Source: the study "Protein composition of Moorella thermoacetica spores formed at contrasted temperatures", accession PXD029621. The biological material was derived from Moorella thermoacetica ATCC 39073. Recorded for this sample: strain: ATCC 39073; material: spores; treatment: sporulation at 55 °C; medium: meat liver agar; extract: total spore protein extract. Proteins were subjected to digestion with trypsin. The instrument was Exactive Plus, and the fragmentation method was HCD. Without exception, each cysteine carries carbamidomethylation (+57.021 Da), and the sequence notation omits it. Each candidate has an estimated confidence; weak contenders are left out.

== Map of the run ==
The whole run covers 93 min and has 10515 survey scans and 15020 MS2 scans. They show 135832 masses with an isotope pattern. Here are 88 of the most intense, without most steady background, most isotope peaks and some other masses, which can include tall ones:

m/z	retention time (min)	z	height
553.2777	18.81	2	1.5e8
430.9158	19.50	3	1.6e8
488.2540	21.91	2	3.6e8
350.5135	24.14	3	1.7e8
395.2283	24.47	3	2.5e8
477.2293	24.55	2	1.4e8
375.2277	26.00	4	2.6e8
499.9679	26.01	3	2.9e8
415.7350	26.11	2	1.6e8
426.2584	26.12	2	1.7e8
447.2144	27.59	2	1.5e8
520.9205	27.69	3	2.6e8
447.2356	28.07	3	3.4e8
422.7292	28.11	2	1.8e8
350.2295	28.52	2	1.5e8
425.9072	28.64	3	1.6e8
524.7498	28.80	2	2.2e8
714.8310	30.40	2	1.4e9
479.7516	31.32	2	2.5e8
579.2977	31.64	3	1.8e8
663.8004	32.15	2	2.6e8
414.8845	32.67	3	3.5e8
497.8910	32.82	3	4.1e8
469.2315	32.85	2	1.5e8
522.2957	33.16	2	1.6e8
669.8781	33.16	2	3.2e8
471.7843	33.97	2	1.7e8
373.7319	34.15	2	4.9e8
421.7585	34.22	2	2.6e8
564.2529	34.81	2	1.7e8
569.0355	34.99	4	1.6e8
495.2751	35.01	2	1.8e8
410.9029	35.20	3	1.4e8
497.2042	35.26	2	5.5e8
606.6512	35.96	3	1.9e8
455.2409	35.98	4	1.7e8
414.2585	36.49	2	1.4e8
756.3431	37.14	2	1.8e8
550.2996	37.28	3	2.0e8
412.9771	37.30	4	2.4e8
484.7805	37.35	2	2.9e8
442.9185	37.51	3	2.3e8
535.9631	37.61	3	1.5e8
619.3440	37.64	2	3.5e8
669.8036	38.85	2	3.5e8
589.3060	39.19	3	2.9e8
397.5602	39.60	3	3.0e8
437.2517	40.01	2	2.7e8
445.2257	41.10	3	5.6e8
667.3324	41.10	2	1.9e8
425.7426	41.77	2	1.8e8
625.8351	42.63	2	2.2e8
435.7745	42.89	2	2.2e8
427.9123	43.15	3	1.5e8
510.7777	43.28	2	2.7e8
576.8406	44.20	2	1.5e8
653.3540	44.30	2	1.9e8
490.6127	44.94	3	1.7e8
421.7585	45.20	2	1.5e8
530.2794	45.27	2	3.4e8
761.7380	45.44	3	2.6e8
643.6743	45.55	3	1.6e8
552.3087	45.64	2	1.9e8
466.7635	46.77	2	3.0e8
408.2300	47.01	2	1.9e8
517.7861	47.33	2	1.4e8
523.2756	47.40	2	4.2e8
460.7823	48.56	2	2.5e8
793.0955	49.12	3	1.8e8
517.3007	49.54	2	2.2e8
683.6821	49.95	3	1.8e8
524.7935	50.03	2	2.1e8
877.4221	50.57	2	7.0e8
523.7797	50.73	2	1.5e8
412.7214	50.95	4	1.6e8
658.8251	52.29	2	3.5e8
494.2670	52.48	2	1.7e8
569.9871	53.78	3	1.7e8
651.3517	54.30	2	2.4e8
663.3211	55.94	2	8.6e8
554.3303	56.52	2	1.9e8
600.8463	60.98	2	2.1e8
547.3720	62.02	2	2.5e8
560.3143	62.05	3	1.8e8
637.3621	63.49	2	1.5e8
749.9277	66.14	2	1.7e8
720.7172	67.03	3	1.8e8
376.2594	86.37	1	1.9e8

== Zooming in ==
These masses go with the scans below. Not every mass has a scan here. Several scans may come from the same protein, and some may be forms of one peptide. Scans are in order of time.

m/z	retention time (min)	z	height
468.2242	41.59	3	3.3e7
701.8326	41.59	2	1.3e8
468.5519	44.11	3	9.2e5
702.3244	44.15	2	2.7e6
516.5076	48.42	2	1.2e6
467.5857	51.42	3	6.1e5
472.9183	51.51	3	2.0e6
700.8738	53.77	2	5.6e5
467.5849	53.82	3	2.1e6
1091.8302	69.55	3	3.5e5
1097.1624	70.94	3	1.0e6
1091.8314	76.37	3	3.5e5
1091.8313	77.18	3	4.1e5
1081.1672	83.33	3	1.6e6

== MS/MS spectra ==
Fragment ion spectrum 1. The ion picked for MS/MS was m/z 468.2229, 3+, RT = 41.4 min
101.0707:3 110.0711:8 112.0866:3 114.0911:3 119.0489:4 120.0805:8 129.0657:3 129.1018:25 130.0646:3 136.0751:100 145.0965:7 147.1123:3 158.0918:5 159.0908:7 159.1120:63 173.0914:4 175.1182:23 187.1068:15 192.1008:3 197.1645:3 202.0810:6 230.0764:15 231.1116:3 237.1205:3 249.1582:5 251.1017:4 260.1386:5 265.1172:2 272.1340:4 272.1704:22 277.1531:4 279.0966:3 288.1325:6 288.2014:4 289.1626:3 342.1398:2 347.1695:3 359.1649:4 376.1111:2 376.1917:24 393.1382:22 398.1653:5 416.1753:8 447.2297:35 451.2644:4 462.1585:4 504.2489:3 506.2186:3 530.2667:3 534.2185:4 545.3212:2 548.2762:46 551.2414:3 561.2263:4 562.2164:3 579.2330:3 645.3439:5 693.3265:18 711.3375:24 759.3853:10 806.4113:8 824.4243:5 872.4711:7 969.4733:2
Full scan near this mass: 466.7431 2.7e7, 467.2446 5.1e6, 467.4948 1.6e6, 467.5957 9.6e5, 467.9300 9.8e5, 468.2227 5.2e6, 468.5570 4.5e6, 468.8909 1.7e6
Top hit: SVNDYLYTASNR
Certainty: 99%
Protein: Carbon monoxide dehydrogenase/acetyl-CoA synthase subunit alpha (P27988)
What each peak is:
y1+	175.1182
y2+	289.1626
y3+	376.1917
y4+	447.2297
y5+	548.2762
y6+	711.3375
y7+	824.4243
b2+	187.1068
b4+	416.1753
b5+	579.2330
y1-NH3+	158.0918
y2-NH3+	272.1340
y3-NH3+	359.1649
y5-H2O+	530.2667
y6-H2O+	693.3265
y6-H2O++	347.1695
y7-H2O+	806.4113
y8-H2O+	969.4733
b4-H2O+	398.1653
b5-H2O+	561.2263
b5-NH3+	562.2164
a2+	159.1120
a5+	551.2414
TA-CO internal	145.0965
TA internal	173.0914
SN internal	202.0810
ND internal	230.0764
YT-CO internal	237.1205
YL-CO internal	249.1582
DY-CO internal	251.1017
YT internal	265.1172
YL internal	277.1531
DY internal	279.0966
NDY internal	393.1382
NDYL internal	506.2186
imm. R-NH3	112.0866
imm. Y	136.0751

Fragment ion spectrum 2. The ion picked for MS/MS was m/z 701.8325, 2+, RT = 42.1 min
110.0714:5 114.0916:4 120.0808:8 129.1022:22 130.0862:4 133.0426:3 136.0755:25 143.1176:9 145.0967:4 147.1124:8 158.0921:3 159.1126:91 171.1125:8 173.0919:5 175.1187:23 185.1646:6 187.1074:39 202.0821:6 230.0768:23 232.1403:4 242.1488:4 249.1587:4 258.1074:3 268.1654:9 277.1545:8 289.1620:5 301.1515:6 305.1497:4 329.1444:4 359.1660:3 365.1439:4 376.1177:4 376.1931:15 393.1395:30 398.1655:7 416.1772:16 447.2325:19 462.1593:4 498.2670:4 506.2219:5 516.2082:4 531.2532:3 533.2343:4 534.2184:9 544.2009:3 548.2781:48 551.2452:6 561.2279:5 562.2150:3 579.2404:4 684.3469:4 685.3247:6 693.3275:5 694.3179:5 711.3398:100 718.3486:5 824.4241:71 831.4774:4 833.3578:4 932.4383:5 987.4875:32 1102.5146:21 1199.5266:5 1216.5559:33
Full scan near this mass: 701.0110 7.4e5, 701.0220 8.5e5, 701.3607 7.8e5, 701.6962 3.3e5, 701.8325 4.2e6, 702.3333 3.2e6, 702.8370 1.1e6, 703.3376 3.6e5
The same neutral mass as scan 1, in a different charge state. The peaks in common include scan 1's b5+, y1+, y2+, y3+, y4+, y5+, y6+ and y7+.
Top hit: SVNDYLYTASNR
Certainty: 99%
Protein: Carbon monoxide dehydrogenase/acetyl-CoA synthase subunit alpha (P27988)
What each peak is:
y1+	175.1187
y2+	289.1620
y3+	376.1931
y4+	447.2325
y5+	548.2781
y6+	711.3398
y7+	824.4241
y8+	987.4875
y9+	1102.5146
y10+	1216.5559
b2+	187.1074
b3+	301.1515
b4+	416.1772
b5+	579.2404
y1-NH3+	158.0921
y3-NH3+	359.1660
y5-NH3+	531.2532
y6-NH3+	694.3179
y10-NH3+	1199.5266
b4-H2O+	398.1655
b5-H2O+	561.2279
b5-NH3+	562.2150
a2+	159.1126
a5+	551.2452
TA-CO internal	145.0967
TA internal	173.0919
SN internal	202.0821
ND internal	230.0768
YL-CO internal	249.1587
YL internal	277.1545
VND internal	329.1444
NDY internal	393.1395
NDYL internal	506.2219
imm. Y	136.0755

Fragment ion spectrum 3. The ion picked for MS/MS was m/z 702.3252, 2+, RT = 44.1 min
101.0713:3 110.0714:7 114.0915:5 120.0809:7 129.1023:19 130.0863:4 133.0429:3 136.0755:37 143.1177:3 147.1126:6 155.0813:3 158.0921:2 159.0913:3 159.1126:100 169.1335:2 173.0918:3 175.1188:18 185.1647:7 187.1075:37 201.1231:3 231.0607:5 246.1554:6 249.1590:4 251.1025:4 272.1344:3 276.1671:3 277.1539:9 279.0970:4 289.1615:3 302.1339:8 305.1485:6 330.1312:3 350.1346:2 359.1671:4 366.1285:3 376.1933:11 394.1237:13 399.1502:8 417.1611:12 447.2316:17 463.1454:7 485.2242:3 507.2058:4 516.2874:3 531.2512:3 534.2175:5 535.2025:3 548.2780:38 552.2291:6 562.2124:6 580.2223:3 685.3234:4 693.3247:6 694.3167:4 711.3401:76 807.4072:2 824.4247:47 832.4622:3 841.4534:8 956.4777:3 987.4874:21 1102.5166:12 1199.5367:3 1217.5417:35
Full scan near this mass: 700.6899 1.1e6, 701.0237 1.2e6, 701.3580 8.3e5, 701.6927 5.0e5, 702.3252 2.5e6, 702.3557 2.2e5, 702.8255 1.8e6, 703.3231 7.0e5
Against scan 2, the neutral mass is about 0.99 Da heavier. Shared peaks include scan 2's y2+, y3+, y4+, y5+, y6+, y7+, y8+ and y9+. Moved by the same mass: that scan's b3+ to 302.1339, b4+ to 417.1611, b5+ to 580.2223, y10+ to 1217.5417.
Top hit: SVN[+0.9840]DYLYTASNR
Certainty: 99%
Protein: Carbon monoxide dehydrogenase/acetyl-CoA synthase subunit alpha (P27988)
What each peak is:
y1+	175.1188
y2+	289.1615
y3+	376.1933
y4+	447.2316
y5+	548.2780
y6+	711.3401
y7+	824.4247
y8+	987.4874
y9+	1102.5166
y10+	1217.5417
b2+	187.1075
b3+	302.1339
b4+	417.1611
b5+	580.2223
y1-NH3+	158.0921
y2-NH3+	272.1344
y3-NH3+	359.1671
y5-NH3+	531.2512
y6-NH3+	694.3167
y10-H2O+	1199.5367
b4-H2O+	399.1502
b5-H2O+	562.2124
a2+	159.1126
a5+	552.2291
precursor-H2O++	693.3247
TA-H2O internal	155.0813
TA internal	173.0918
N[+0.9840]D internal	231.0607
YL-CO internal	249.1590
DY-CO internal	251.1025
YL internal	277.1539
DY internal	279.0970
VN[+0.9840]D internal	330.1312
N[+0.9840]DY internal	394.1237
N[+0.9840]DYL internal	507.2058
imm. Y	136.0755

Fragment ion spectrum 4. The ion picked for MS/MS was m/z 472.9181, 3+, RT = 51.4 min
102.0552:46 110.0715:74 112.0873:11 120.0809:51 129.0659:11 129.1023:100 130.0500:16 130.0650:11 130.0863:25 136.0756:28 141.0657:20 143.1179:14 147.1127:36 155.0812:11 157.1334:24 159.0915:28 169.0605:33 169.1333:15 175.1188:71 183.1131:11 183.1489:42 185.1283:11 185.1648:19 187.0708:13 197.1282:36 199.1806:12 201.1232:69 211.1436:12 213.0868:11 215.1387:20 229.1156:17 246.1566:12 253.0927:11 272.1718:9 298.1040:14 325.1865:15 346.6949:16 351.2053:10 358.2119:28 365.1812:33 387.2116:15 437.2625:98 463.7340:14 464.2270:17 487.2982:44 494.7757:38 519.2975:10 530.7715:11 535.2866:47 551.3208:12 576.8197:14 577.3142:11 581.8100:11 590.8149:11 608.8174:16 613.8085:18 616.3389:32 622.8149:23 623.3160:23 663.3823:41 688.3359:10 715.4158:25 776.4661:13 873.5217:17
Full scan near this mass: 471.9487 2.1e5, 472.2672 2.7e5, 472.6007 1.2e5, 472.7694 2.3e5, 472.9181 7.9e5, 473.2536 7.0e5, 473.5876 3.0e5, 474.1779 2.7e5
Top hit: EGEIDPIKGIW[+31.9898]K
Certainty: 90%
Protein: Carbon monoxide dehydrogenase/acetyl-CoA synthase subunit alpha (P27988)
What each peak is:
y1+	147.1127
y2+	365.1812
y4+	535.2866
y5+	663.3823
y6+	776.4661
y7+	873.5217
y7++	437.2625
y8++	494.7757
y9++	551.3208
b2+	187.0708
y1-H2O+	129.1023
y1-NH3+	130.0863
b2-H2O+	169.0605
b3-H2O+	298.1040
a1+	102.0552
imm. W	159.0915

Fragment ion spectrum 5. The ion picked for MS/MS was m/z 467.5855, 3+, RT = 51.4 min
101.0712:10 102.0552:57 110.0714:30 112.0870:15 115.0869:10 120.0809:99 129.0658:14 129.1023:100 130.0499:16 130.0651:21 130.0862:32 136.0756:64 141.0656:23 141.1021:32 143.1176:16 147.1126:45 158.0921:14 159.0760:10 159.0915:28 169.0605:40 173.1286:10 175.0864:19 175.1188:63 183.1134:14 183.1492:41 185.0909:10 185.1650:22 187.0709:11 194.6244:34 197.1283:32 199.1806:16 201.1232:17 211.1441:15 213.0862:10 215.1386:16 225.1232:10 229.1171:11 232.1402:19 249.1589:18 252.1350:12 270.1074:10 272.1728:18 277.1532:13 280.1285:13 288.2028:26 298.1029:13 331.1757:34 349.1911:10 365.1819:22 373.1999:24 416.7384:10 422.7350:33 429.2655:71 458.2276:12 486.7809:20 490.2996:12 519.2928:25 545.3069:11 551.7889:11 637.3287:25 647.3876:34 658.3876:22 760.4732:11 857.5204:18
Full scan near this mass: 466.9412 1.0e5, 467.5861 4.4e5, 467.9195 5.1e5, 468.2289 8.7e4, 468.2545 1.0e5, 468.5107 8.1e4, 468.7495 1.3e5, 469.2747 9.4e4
Compared with scan 4, the neutral mass is about 16.00 Da lighter. Shared peaks include scan 4's b2+ and y1+. Moved by the same mass: that scan's y2+ to 349.1911, y4+ to 519.2928, y5+ to 647.3876, y6+ to 760.4732, y7+ to 857.5204.
Top hit: EGEIDPIKGIW[+15.9949]K
Certainty: 90%
Protein: Carbon monoxide dehydrogenase/acetyl-CoA synthase subunit alpha (P27988)
What each peak is:
y1+	147.1126
y2+	349.1911
y4+	519.2928
y5+	647.3876
y6+	760.4732
y7+	857.5204
y7++	429.2655
y8++	486.7809
b2+	187.0709
y1-H2O+	129.1023
y1-NH3+	130.0862
y2-H2O+	331.1757
b2-H2O+	169.0605
b3-H2O+	298.1029
a1+	102.0552
a2+	159.0760
imm. W	159.0915

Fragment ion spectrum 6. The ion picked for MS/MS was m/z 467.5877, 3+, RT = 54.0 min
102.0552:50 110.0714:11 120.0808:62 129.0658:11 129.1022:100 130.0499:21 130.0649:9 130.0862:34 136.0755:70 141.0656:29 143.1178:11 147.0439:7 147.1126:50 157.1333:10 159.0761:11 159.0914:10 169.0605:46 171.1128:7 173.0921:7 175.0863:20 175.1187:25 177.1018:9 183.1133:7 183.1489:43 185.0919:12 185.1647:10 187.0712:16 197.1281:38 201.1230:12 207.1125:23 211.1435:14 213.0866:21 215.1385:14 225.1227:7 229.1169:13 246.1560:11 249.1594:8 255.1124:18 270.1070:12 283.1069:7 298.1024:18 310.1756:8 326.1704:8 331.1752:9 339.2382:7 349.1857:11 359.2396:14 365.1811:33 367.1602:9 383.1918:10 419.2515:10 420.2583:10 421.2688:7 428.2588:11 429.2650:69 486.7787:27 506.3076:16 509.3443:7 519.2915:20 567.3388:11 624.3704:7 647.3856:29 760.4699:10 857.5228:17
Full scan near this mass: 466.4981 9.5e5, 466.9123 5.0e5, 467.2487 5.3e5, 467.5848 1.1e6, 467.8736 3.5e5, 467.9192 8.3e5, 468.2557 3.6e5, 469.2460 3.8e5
The same precursor as scan 5, but 3 min later. The peaks in common include scan 5's y1+, y2+, y4+, y5+, y6+, y7+, y7++ and y8++.
Top hit: EGEIDPIKGIW[+15.9949]K
Certainty: 90%
Protein: Carbon monoxide dehydrogenase/acetyl-CoA synthase subunit alpha (P27988)
What each peak is:
y1+	147.1126
y2+	349.1857
y4+	519.2915
y5+	647.3856
y6+	760.4699
y7+	857.5228
y7++	429.2650
y8++	486.7787
b2+	187.0712
y1-H2O+	129.1022
y1-NH3+	130.0862
y2-H2O+	331.1752
b2-H2O+	169.0605
b3-H2O+	298.1024
a1+	102.0552
a2+	159.0761
IDP internal	326.1704
PIK internal	339.2382
PIKGI internal	509.3443
imm. W	159.0914

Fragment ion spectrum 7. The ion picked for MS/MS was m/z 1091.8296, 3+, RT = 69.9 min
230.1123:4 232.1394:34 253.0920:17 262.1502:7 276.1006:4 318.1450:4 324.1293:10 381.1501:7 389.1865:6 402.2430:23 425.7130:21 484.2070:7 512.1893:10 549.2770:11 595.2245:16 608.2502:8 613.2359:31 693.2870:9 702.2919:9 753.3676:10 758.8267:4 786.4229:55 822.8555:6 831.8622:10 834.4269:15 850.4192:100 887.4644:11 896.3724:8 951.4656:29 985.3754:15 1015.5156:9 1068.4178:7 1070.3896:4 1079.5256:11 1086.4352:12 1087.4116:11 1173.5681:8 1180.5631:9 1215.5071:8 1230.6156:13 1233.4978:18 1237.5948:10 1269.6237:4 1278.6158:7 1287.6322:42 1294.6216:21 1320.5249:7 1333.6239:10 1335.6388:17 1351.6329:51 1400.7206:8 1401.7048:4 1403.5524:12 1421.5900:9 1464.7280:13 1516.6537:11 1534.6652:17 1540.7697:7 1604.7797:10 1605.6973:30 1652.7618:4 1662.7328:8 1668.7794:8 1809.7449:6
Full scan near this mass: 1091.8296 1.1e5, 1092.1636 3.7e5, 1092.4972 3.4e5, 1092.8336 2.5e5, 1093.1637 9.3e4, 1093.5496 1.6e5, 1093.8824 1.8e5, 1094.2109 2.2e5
Top hit: DHAGMTPSGMTFSTLAGM[+15.9949]IGGGTQTPGFM[+15.9949]GIGR
Certainty: 99%
Protein: Carbon monoxide dehydrogenase/acetyl-CoA synthase subunit alpha (P27988)
What each peak is:
y2+	232.1394
y4+	402.2430
y5+	549.2770
y7+	753.3676
y8+	850.4192
y8++	425.7130
y9+	951.4656
y10+	1079.5256
y11+	1180.5631
y12+	1237.5948
y13+	1294.6216
y14+	1351.6329
y15+	1464.7280
y17+	1668.7794
b2+	253.0920
b3+	324.1293
b4+	381.1501
b5+	512.1893
b6+	613.2359
b10+	985.3754
b11+	1086.4352
b12+	1233.4978
b13+	1320.5249
b14+	1421.5900
b15+	1534.6652
b16+	1605.6973
b17+	1662.7328
b17++	831.8622
b18+	1809.7449
y8-CH4SO+	786.4229
y9-CH4SO+	887.4644
y13-CH4SO+	1230.6156
y14-CH4SO+	1287.6322
y14-H2O+	1333.6239
y15-CH4SO+	1400.7206
y17-CH4SO+	1604.7797
b6-H2O+	595.2245
b11-H2O+	1068.4178
b12-H2O++	608.2502
b14-H2O+	1403.5524
b14-H2O++	702.2919
b15-H2O+	1516.6537
b15-H2O++	758.8267
b17-H2O++	822.8555
b18-H2O++	896.3724
TQ internal	230.1123
SGM internal	276.1006
GM[+15.9949]I internal	318.1450
LAGM[+15.9949] internal	389.1865

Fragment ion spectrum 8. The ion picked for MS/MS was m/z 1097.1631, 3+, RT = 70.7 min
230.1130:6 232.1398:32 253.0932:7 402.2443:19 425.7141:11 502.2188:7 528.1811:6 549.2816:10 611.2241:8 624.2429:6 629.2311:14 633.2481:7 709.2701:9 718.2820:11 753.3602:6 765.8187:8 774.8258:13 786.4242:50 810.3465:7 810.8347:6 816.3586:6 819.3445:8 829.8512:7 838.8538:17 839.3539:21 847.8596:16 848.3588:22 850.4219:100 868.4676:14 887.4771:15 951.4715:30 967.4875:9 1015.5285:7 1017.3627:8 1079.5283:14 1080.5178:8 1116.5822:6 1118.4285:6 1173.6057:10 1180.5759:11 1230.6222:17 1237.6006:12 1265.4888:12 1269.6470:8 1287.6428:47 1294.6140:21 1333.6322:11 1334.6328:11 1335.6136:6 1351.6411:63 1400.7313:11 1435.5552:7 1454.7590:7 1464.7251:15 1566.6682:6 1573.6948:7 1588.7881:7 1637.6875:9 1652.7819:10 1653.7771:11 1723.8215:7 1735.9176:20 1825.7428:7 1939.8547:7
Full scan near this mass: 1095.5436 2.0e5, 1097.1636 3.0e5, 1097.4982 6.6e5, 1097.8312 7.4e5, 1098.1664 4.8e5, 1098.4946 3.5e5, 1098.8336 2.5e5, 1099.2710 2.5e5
Compared with scan 7, the neutral mass is about 16.00 Da heavier. Recurring here: scan 7's y8++, y9+, y10+, y11+, y12+, y13+, y14+ and y15+. Shifted by that mass: scan 7's b18+ to 1825.7428.
Top hit: DHAGM[+31.9898]TPSGMTFSTLAGMIGGGTQTPGFM[+15.9949]GIGR
Certainty: 55%
Other contenders: DHAGMTPSGM[+31.9898]TFSTLAGMIGGGTQTPGFM[+15.9949]GIGR (30%)
Protein: Carbon monoxide dehydrogenase/acetyl-CoA synthase subunit alpha (P27988)
What each peak is (first sequence):
y2+	232.1398
y4+	402.2443
y5+	549.2816
y8+	850.4219
y8++	425.7141
y9+	951.4715
y10+	1079.5283
y11+	1180.5759
y12+	1237.6006
y13+	1294.6140
y14+	1351.6411
y15+	1464.7251
y17+	1652.7819
y18+	1723.8215
b2+	253.0932
b11+	1118.4285
b12+	1265.4888
b12++	633.2481
b15+	1566.6682
b16+	1637.6875
b16++	819.3445
b17++	847.8596
b18+	1825.7428
y8-CH4SO+	786.4242
y9-CH4SO+	887.4771
y10-CH4SO+	1015.5285
y11-CH4SO+	1116.5822
y12-CH4SO+	1173.6057
y13-CH4SO+	1230.6222
y14-CH4SO+	1287.6428
y14-H2O+	1333.6322
y15-CH4SO+	1400.7313
y17-CH4SO+	1588.7881
b12-H2O++	624.2429
b14-H2O+	1435.5552
b14-H2O++	718.2820
b15-H2O++	774.8258
b16-H2O++	810.3465
b17-H2O++	838.8538
TQ internal	230.1130
b17-H2O++ isotope	839.3539
b17++ isotope	848.3588
y14-H2O+ isotope	1334.6328
y17+ isotope	1653.7771

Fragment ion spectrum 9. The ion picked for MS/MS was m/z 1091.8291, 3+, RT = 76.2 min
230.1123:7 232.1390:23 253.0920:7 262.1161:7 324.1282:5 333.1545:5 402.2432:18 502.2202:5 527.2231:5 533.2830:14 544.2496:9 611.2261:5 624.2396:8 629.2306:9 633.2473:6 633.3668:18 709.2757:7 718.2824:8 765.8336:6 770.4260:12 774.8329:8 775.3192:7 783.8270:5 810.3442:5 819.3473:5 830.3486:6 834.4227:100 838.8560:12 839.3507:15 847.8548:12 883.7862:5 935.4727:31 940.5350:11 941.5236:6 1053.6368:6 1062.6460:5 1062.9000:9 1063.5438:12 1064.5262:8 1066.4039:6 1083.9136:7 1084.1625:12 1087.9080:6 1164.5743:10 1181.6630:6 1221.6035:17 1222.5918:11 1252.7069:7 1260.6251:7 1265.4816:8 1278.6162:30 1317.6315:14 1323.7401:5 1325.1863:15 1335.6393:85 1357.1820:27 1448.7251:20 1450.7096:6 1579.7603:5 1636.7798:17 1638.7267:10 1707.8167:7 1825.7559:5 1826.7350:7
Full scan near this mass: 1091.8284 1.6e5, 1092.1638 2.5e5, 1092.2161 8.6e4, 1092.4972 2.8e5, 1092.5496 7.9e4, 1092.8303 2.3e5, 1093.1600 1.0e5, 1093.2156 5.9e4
The same precursor as scan 7, but 6 min later. A modification may sit on another residue here, which would move the fragments between the two sites. Shared peaks include that scan's b2+, b3+, y2+ and y4+.
Top hit: DHAGM[+15.9949]TPSGM[+15.9949]TFSTLAGMIGGGTQTPGFMGIGR
Certainty: 99%
Protein: Carbon monoxide dehydrogenase/acetyl-CoA synthase subunit alpha (P27988)
What each peak is:
y2+	232.1390
y4+	402.2432
y5+	533.2830
y8+	834.4227
y9+	935.4727
y11+	1164.5743
y12+	1221.6035
y13+	1278.6162
y14+	1335.6393
y15+	1448.7251
y16+	1579.7603
y17+	1636.7798
y18+	1707.8167
b2+	253.0920
b3+	324.1282
b6+	629.2306
b12+	1265.4816
b12++	633.2473
b15++	783.8270
b16++	819.3473
b17++	847.8548
b18+	1825.7559
y14-H2O+	1317.6315
b6-H2O+	611.2261
b12-H2O++	624.2396
b14-H2O++	718.2824
b16-H2O++	810.3442
b17-H2O++	838.8560
TQ internal	230.1123
b17-H2O++ isotope	839.3507

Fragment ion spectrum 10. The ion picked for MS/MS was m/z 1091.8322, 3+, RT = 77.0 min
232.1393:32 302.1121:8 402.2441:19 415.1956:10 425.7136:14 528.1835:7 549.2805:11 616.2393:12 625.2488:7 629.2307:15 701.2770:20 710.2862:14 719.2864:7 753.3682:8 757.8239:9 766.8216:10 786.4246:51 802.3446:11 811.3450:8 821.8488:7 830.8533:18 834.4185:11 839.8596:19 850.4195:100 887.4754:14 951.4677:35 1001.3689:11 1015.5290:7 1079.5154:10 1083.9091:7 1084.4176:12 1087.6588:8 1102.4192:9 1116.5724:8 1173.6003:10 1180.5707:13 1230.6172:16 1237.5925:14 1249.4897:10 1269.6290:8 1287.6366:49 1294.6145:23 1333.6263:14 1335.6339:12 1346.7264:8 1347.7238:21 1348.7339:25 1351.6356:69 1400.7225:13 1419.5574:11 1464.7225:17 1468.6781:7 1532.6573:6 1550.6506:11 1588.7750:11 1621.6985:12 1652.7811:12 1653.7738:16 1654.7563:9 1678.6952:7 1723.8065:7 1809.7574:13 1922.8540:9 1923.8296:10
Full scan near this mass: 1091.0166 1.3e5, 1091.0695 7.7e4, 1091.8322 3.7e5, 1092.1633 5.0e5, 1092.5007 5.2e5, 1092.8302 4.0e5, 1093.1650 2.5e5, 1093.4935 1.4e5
The same precursor as scan 7, but 7 min later. A modification may sit on another residue here, which would move the fragments between the two sites. The peaks in common include scan 7's y8++, y9+, y10+, y11+, y12+, y13+, y14+ and y15+.
Top hit: DHAGM[+15.9949]TPSGMTFSTLAGMIGGGTQTPGFM[+15.9949]GIGR
Certainty: 99%
Protein: Carbon monoxide dehydrogenase/acetyl-CoA synthase subunit alpha (P27988)
What each peak is:
y2+	232.1393
y4+	402.2441
y5+	549.2805
y7+	753.3682
y8+	850.4195
y8++	425.7136
y9+	951.4677
y10+	1079.5154
y11+	1180.5707
y12+	1237.5925
y13+	1294.6145
y14+	1351.6356
y15+	1464.7225
y17+	1652.7811
y18+	1723.8065
b5+	528.1835
b6+	629.2307
b10+	1001.3689
b11+	1102.4192
b12+	1249.4897
b12++	625.2488
b14++	719.2864
b15+	1550.6506
b16+	1621.6985
b16++	811.3450
b17++	839.8596
b18+	1809.7574
y8-CH4SO+	786.4246
y10-CH4SO+	1015.5290
y11-CH4SO+	1116.5724
y12-CH4SO+	1173.6003
y13-CH4SO+	1230.6172
y14-CH4SO+	1287.6366
y14-H2O+	1333.6263
y15-CH4SO+	1400.7225
y17-CH4SO+	1588.7750
b11-H2O+	1084.4176
b12-H2O++	616.2393
b14-H2O+	1419.5574
b14-H2O++	710.2862
b15-H2O++	766.8216
b16-H2O++	802.3446
b17-H2O++	830.8533
y17+ isotope	1653.7738

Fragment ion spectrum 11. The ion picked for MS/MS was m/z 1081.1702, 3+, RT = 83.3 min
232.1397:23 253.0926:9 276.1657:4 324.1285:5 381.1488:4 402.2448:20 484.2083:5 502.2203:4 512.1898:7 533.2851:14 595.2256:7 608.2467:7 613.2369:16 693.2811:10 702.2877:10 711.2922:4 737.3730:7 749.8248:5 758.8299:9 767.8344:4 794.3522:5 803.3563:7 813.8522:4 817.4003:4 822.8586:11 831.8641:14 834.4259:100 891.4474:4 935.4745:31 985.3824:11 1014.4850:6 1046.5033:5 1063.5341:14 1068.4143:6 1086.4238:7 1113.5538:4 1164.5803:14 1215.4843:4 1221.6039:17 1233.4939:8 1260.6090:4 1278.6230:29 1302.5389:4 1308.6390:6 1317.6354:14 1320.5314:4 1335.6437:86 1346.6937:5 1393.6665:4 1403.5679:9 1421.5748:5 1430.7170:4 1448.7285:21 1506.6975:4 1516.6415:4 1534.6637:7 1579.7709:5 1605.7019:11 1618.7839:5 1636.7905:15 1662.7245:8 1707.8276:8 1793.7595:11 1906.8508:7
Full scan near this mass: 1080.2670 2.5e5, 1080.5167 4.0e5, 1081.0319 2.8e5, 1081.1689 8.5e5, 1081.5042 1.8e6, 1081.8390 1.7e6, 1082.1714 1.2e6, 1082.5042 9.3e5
Compared with scan 9, this peptide measures about 31.98 Da lighter. Recurring here: that scan's y11+, y12+, y13+, y14+, y15+, y16+, y17+ and y18+. Shifted by that mass, divided by the ion's charge: scan 9's b12+ to 1233.4939, b15++ to 767.8344, b16++ to 803.3563, b17++ to 831.8641, b18+ to 1793.7595.
Top hit: DHAGMTPSGMTFSTLAGMIGGGTQTPGFMGIGR
Certainty: 99%
Protein: Carbon monoxide dehydrogenase/acetyl-CoA synthase subunit alpha (P27988)
What each peak is:
y2+	232.1397
y4+	402.2448
y5+	533.2851
y7+	737.3730
y8+	834.4259
y9+	935.4745
y10+	1063.5341
y11+	1164.5803
y12+	1221.6039
y13+	1278.6230
y14+	1335.6437
y15+	1448.7285
y16+	1579.7709
y17+	1636.7905
y18+	1707.8276
b2+	253.0926
b3+	324.1285
b4+	381.1488
b5+	512.1898
b6+	613.2369
b10+	985.3824
b11+	1086.4238
b12+	1233.4939
b13+	1320.5314
b14+	1421.5748
b14++	711.2922
b15+	1534.6637
b15++	767.8344
b16+	1605.7019
b16++	803.3563
b17+	1662.7245
b17++	831.8641
b18+	1793.7595
b19+	1906.8508
y8-NH3+	817.4003
y10-NH3+	1046.5033
y13-H2O+	1260.6090
y14-H2O+	1317.6354
y15-H2O+	1430.7170
y17-H2O+	1618.7839
b6-H2O+	595.2256
b11-H2O+	1068.4143
b12-H2O+	1215.4843
b12-H2O++	608.2467
b14-H2O+	1403.5679
b14-H2O++	702.2877
b15-H2O+	1516.6415
b15-H2O++	758.8299
b16-H2O++	794.3522
b17-H2O++	822.8586

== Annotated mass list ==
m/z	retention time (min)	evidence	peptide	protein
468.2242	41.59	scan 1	SVNDYLYTASNR	Carbon monoxide dehydrogenase/acetyl-CoA synthase subunit alpha (P27988)
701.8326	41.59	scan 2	SVNDYLYTASNR	Carbon monoxide dehydrogenase/acetyl-CoA synthase subunit alpha (P27988)
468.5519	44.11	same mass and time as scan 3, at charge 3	SVN[+0.9840]DYLYTASNR	Carbon monoxide dehydrogenase/acetyl-CoA synthase subunit alpha (P27988)
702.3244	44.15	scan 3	SVN[+0.9840]DYLYTASNR	Carbon monoxide dehydrogenase/acetyl-CoA synthase subunit alpha (P27988)
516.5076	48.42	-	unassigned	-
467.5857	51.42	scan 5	EGEIDPIKGIW[+15.9949]K	Carbon monoxide dehydrogenase/acetyl-CoA synthase subunit alpha (P27988)
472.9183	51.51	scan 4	EGEIDPIKGIW[+31.9898]K	Carbon monoxide dehydrogenase/acetyl-CoA synthase subunit alpha (P27988)
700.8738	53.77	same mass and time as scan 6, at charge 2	EGEIDPIKGIW[+15.9949]K	Carbon monoxide dehydrogenase/acetyl-CoA synthase subunit alpha (P27988)
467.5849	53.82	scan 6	EGEIDPIKGIW[+15.9949]K	Carbon monoxide dehydrogenase/acetyl-CoA synthase subunit alpha (P27988)
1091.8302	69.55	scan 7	DHAGMTPSGMTFSTLAGM[+15.9949]IGGGTQTPGFM[+15.9949]GIGR	Carbon monoxide dehydrogenase/acetyl-CoA synthase subunit alpha (P27988)
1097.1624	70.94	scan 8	DHAGM[+31.9898]TPSGMTFSTLAGMIGGGTQTPGFM[+15.9949]GIGR (site uncertain)	Carbon monoxide dehydrogenase/acetyl-CoA synthase subunit alpha (P27988)
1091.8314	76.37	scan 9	DHAGM[+15.9949]TPSGM[+15.9949]TFSTLAGMIGGGTQTPGFMGIGR	Carbon monoxide dehydrogenase/acetyl-CoA synthase subunit alpha (P27988)
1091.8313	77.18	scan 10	DHAGM[+15.9949]TPSGMTFSTLAGMIGGGTQTPGFM[+15.9949]GIGR	Carbon monoxide dehydrogenase/acetyl-CoA synthase subunit alpha (P27988)
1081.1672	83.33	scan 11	DHAGMTPSGMTFSTLAGMIGGGTQTPGFMGIGR	Carbon monoxide dehydrogenase/acetyl-CoA synthase subunit alpha (P27988)

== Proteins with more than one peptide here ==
- Scans 1, 2, 3, 4, 5, 6, 7, 8, 9, 10 and 11: 3 peptides of Carbon monoxide dehydrogenase/acetyl-CoA synthase subunit alpha (P27988). These scans cover residues 554-577 and 617-649 of its 729 residues.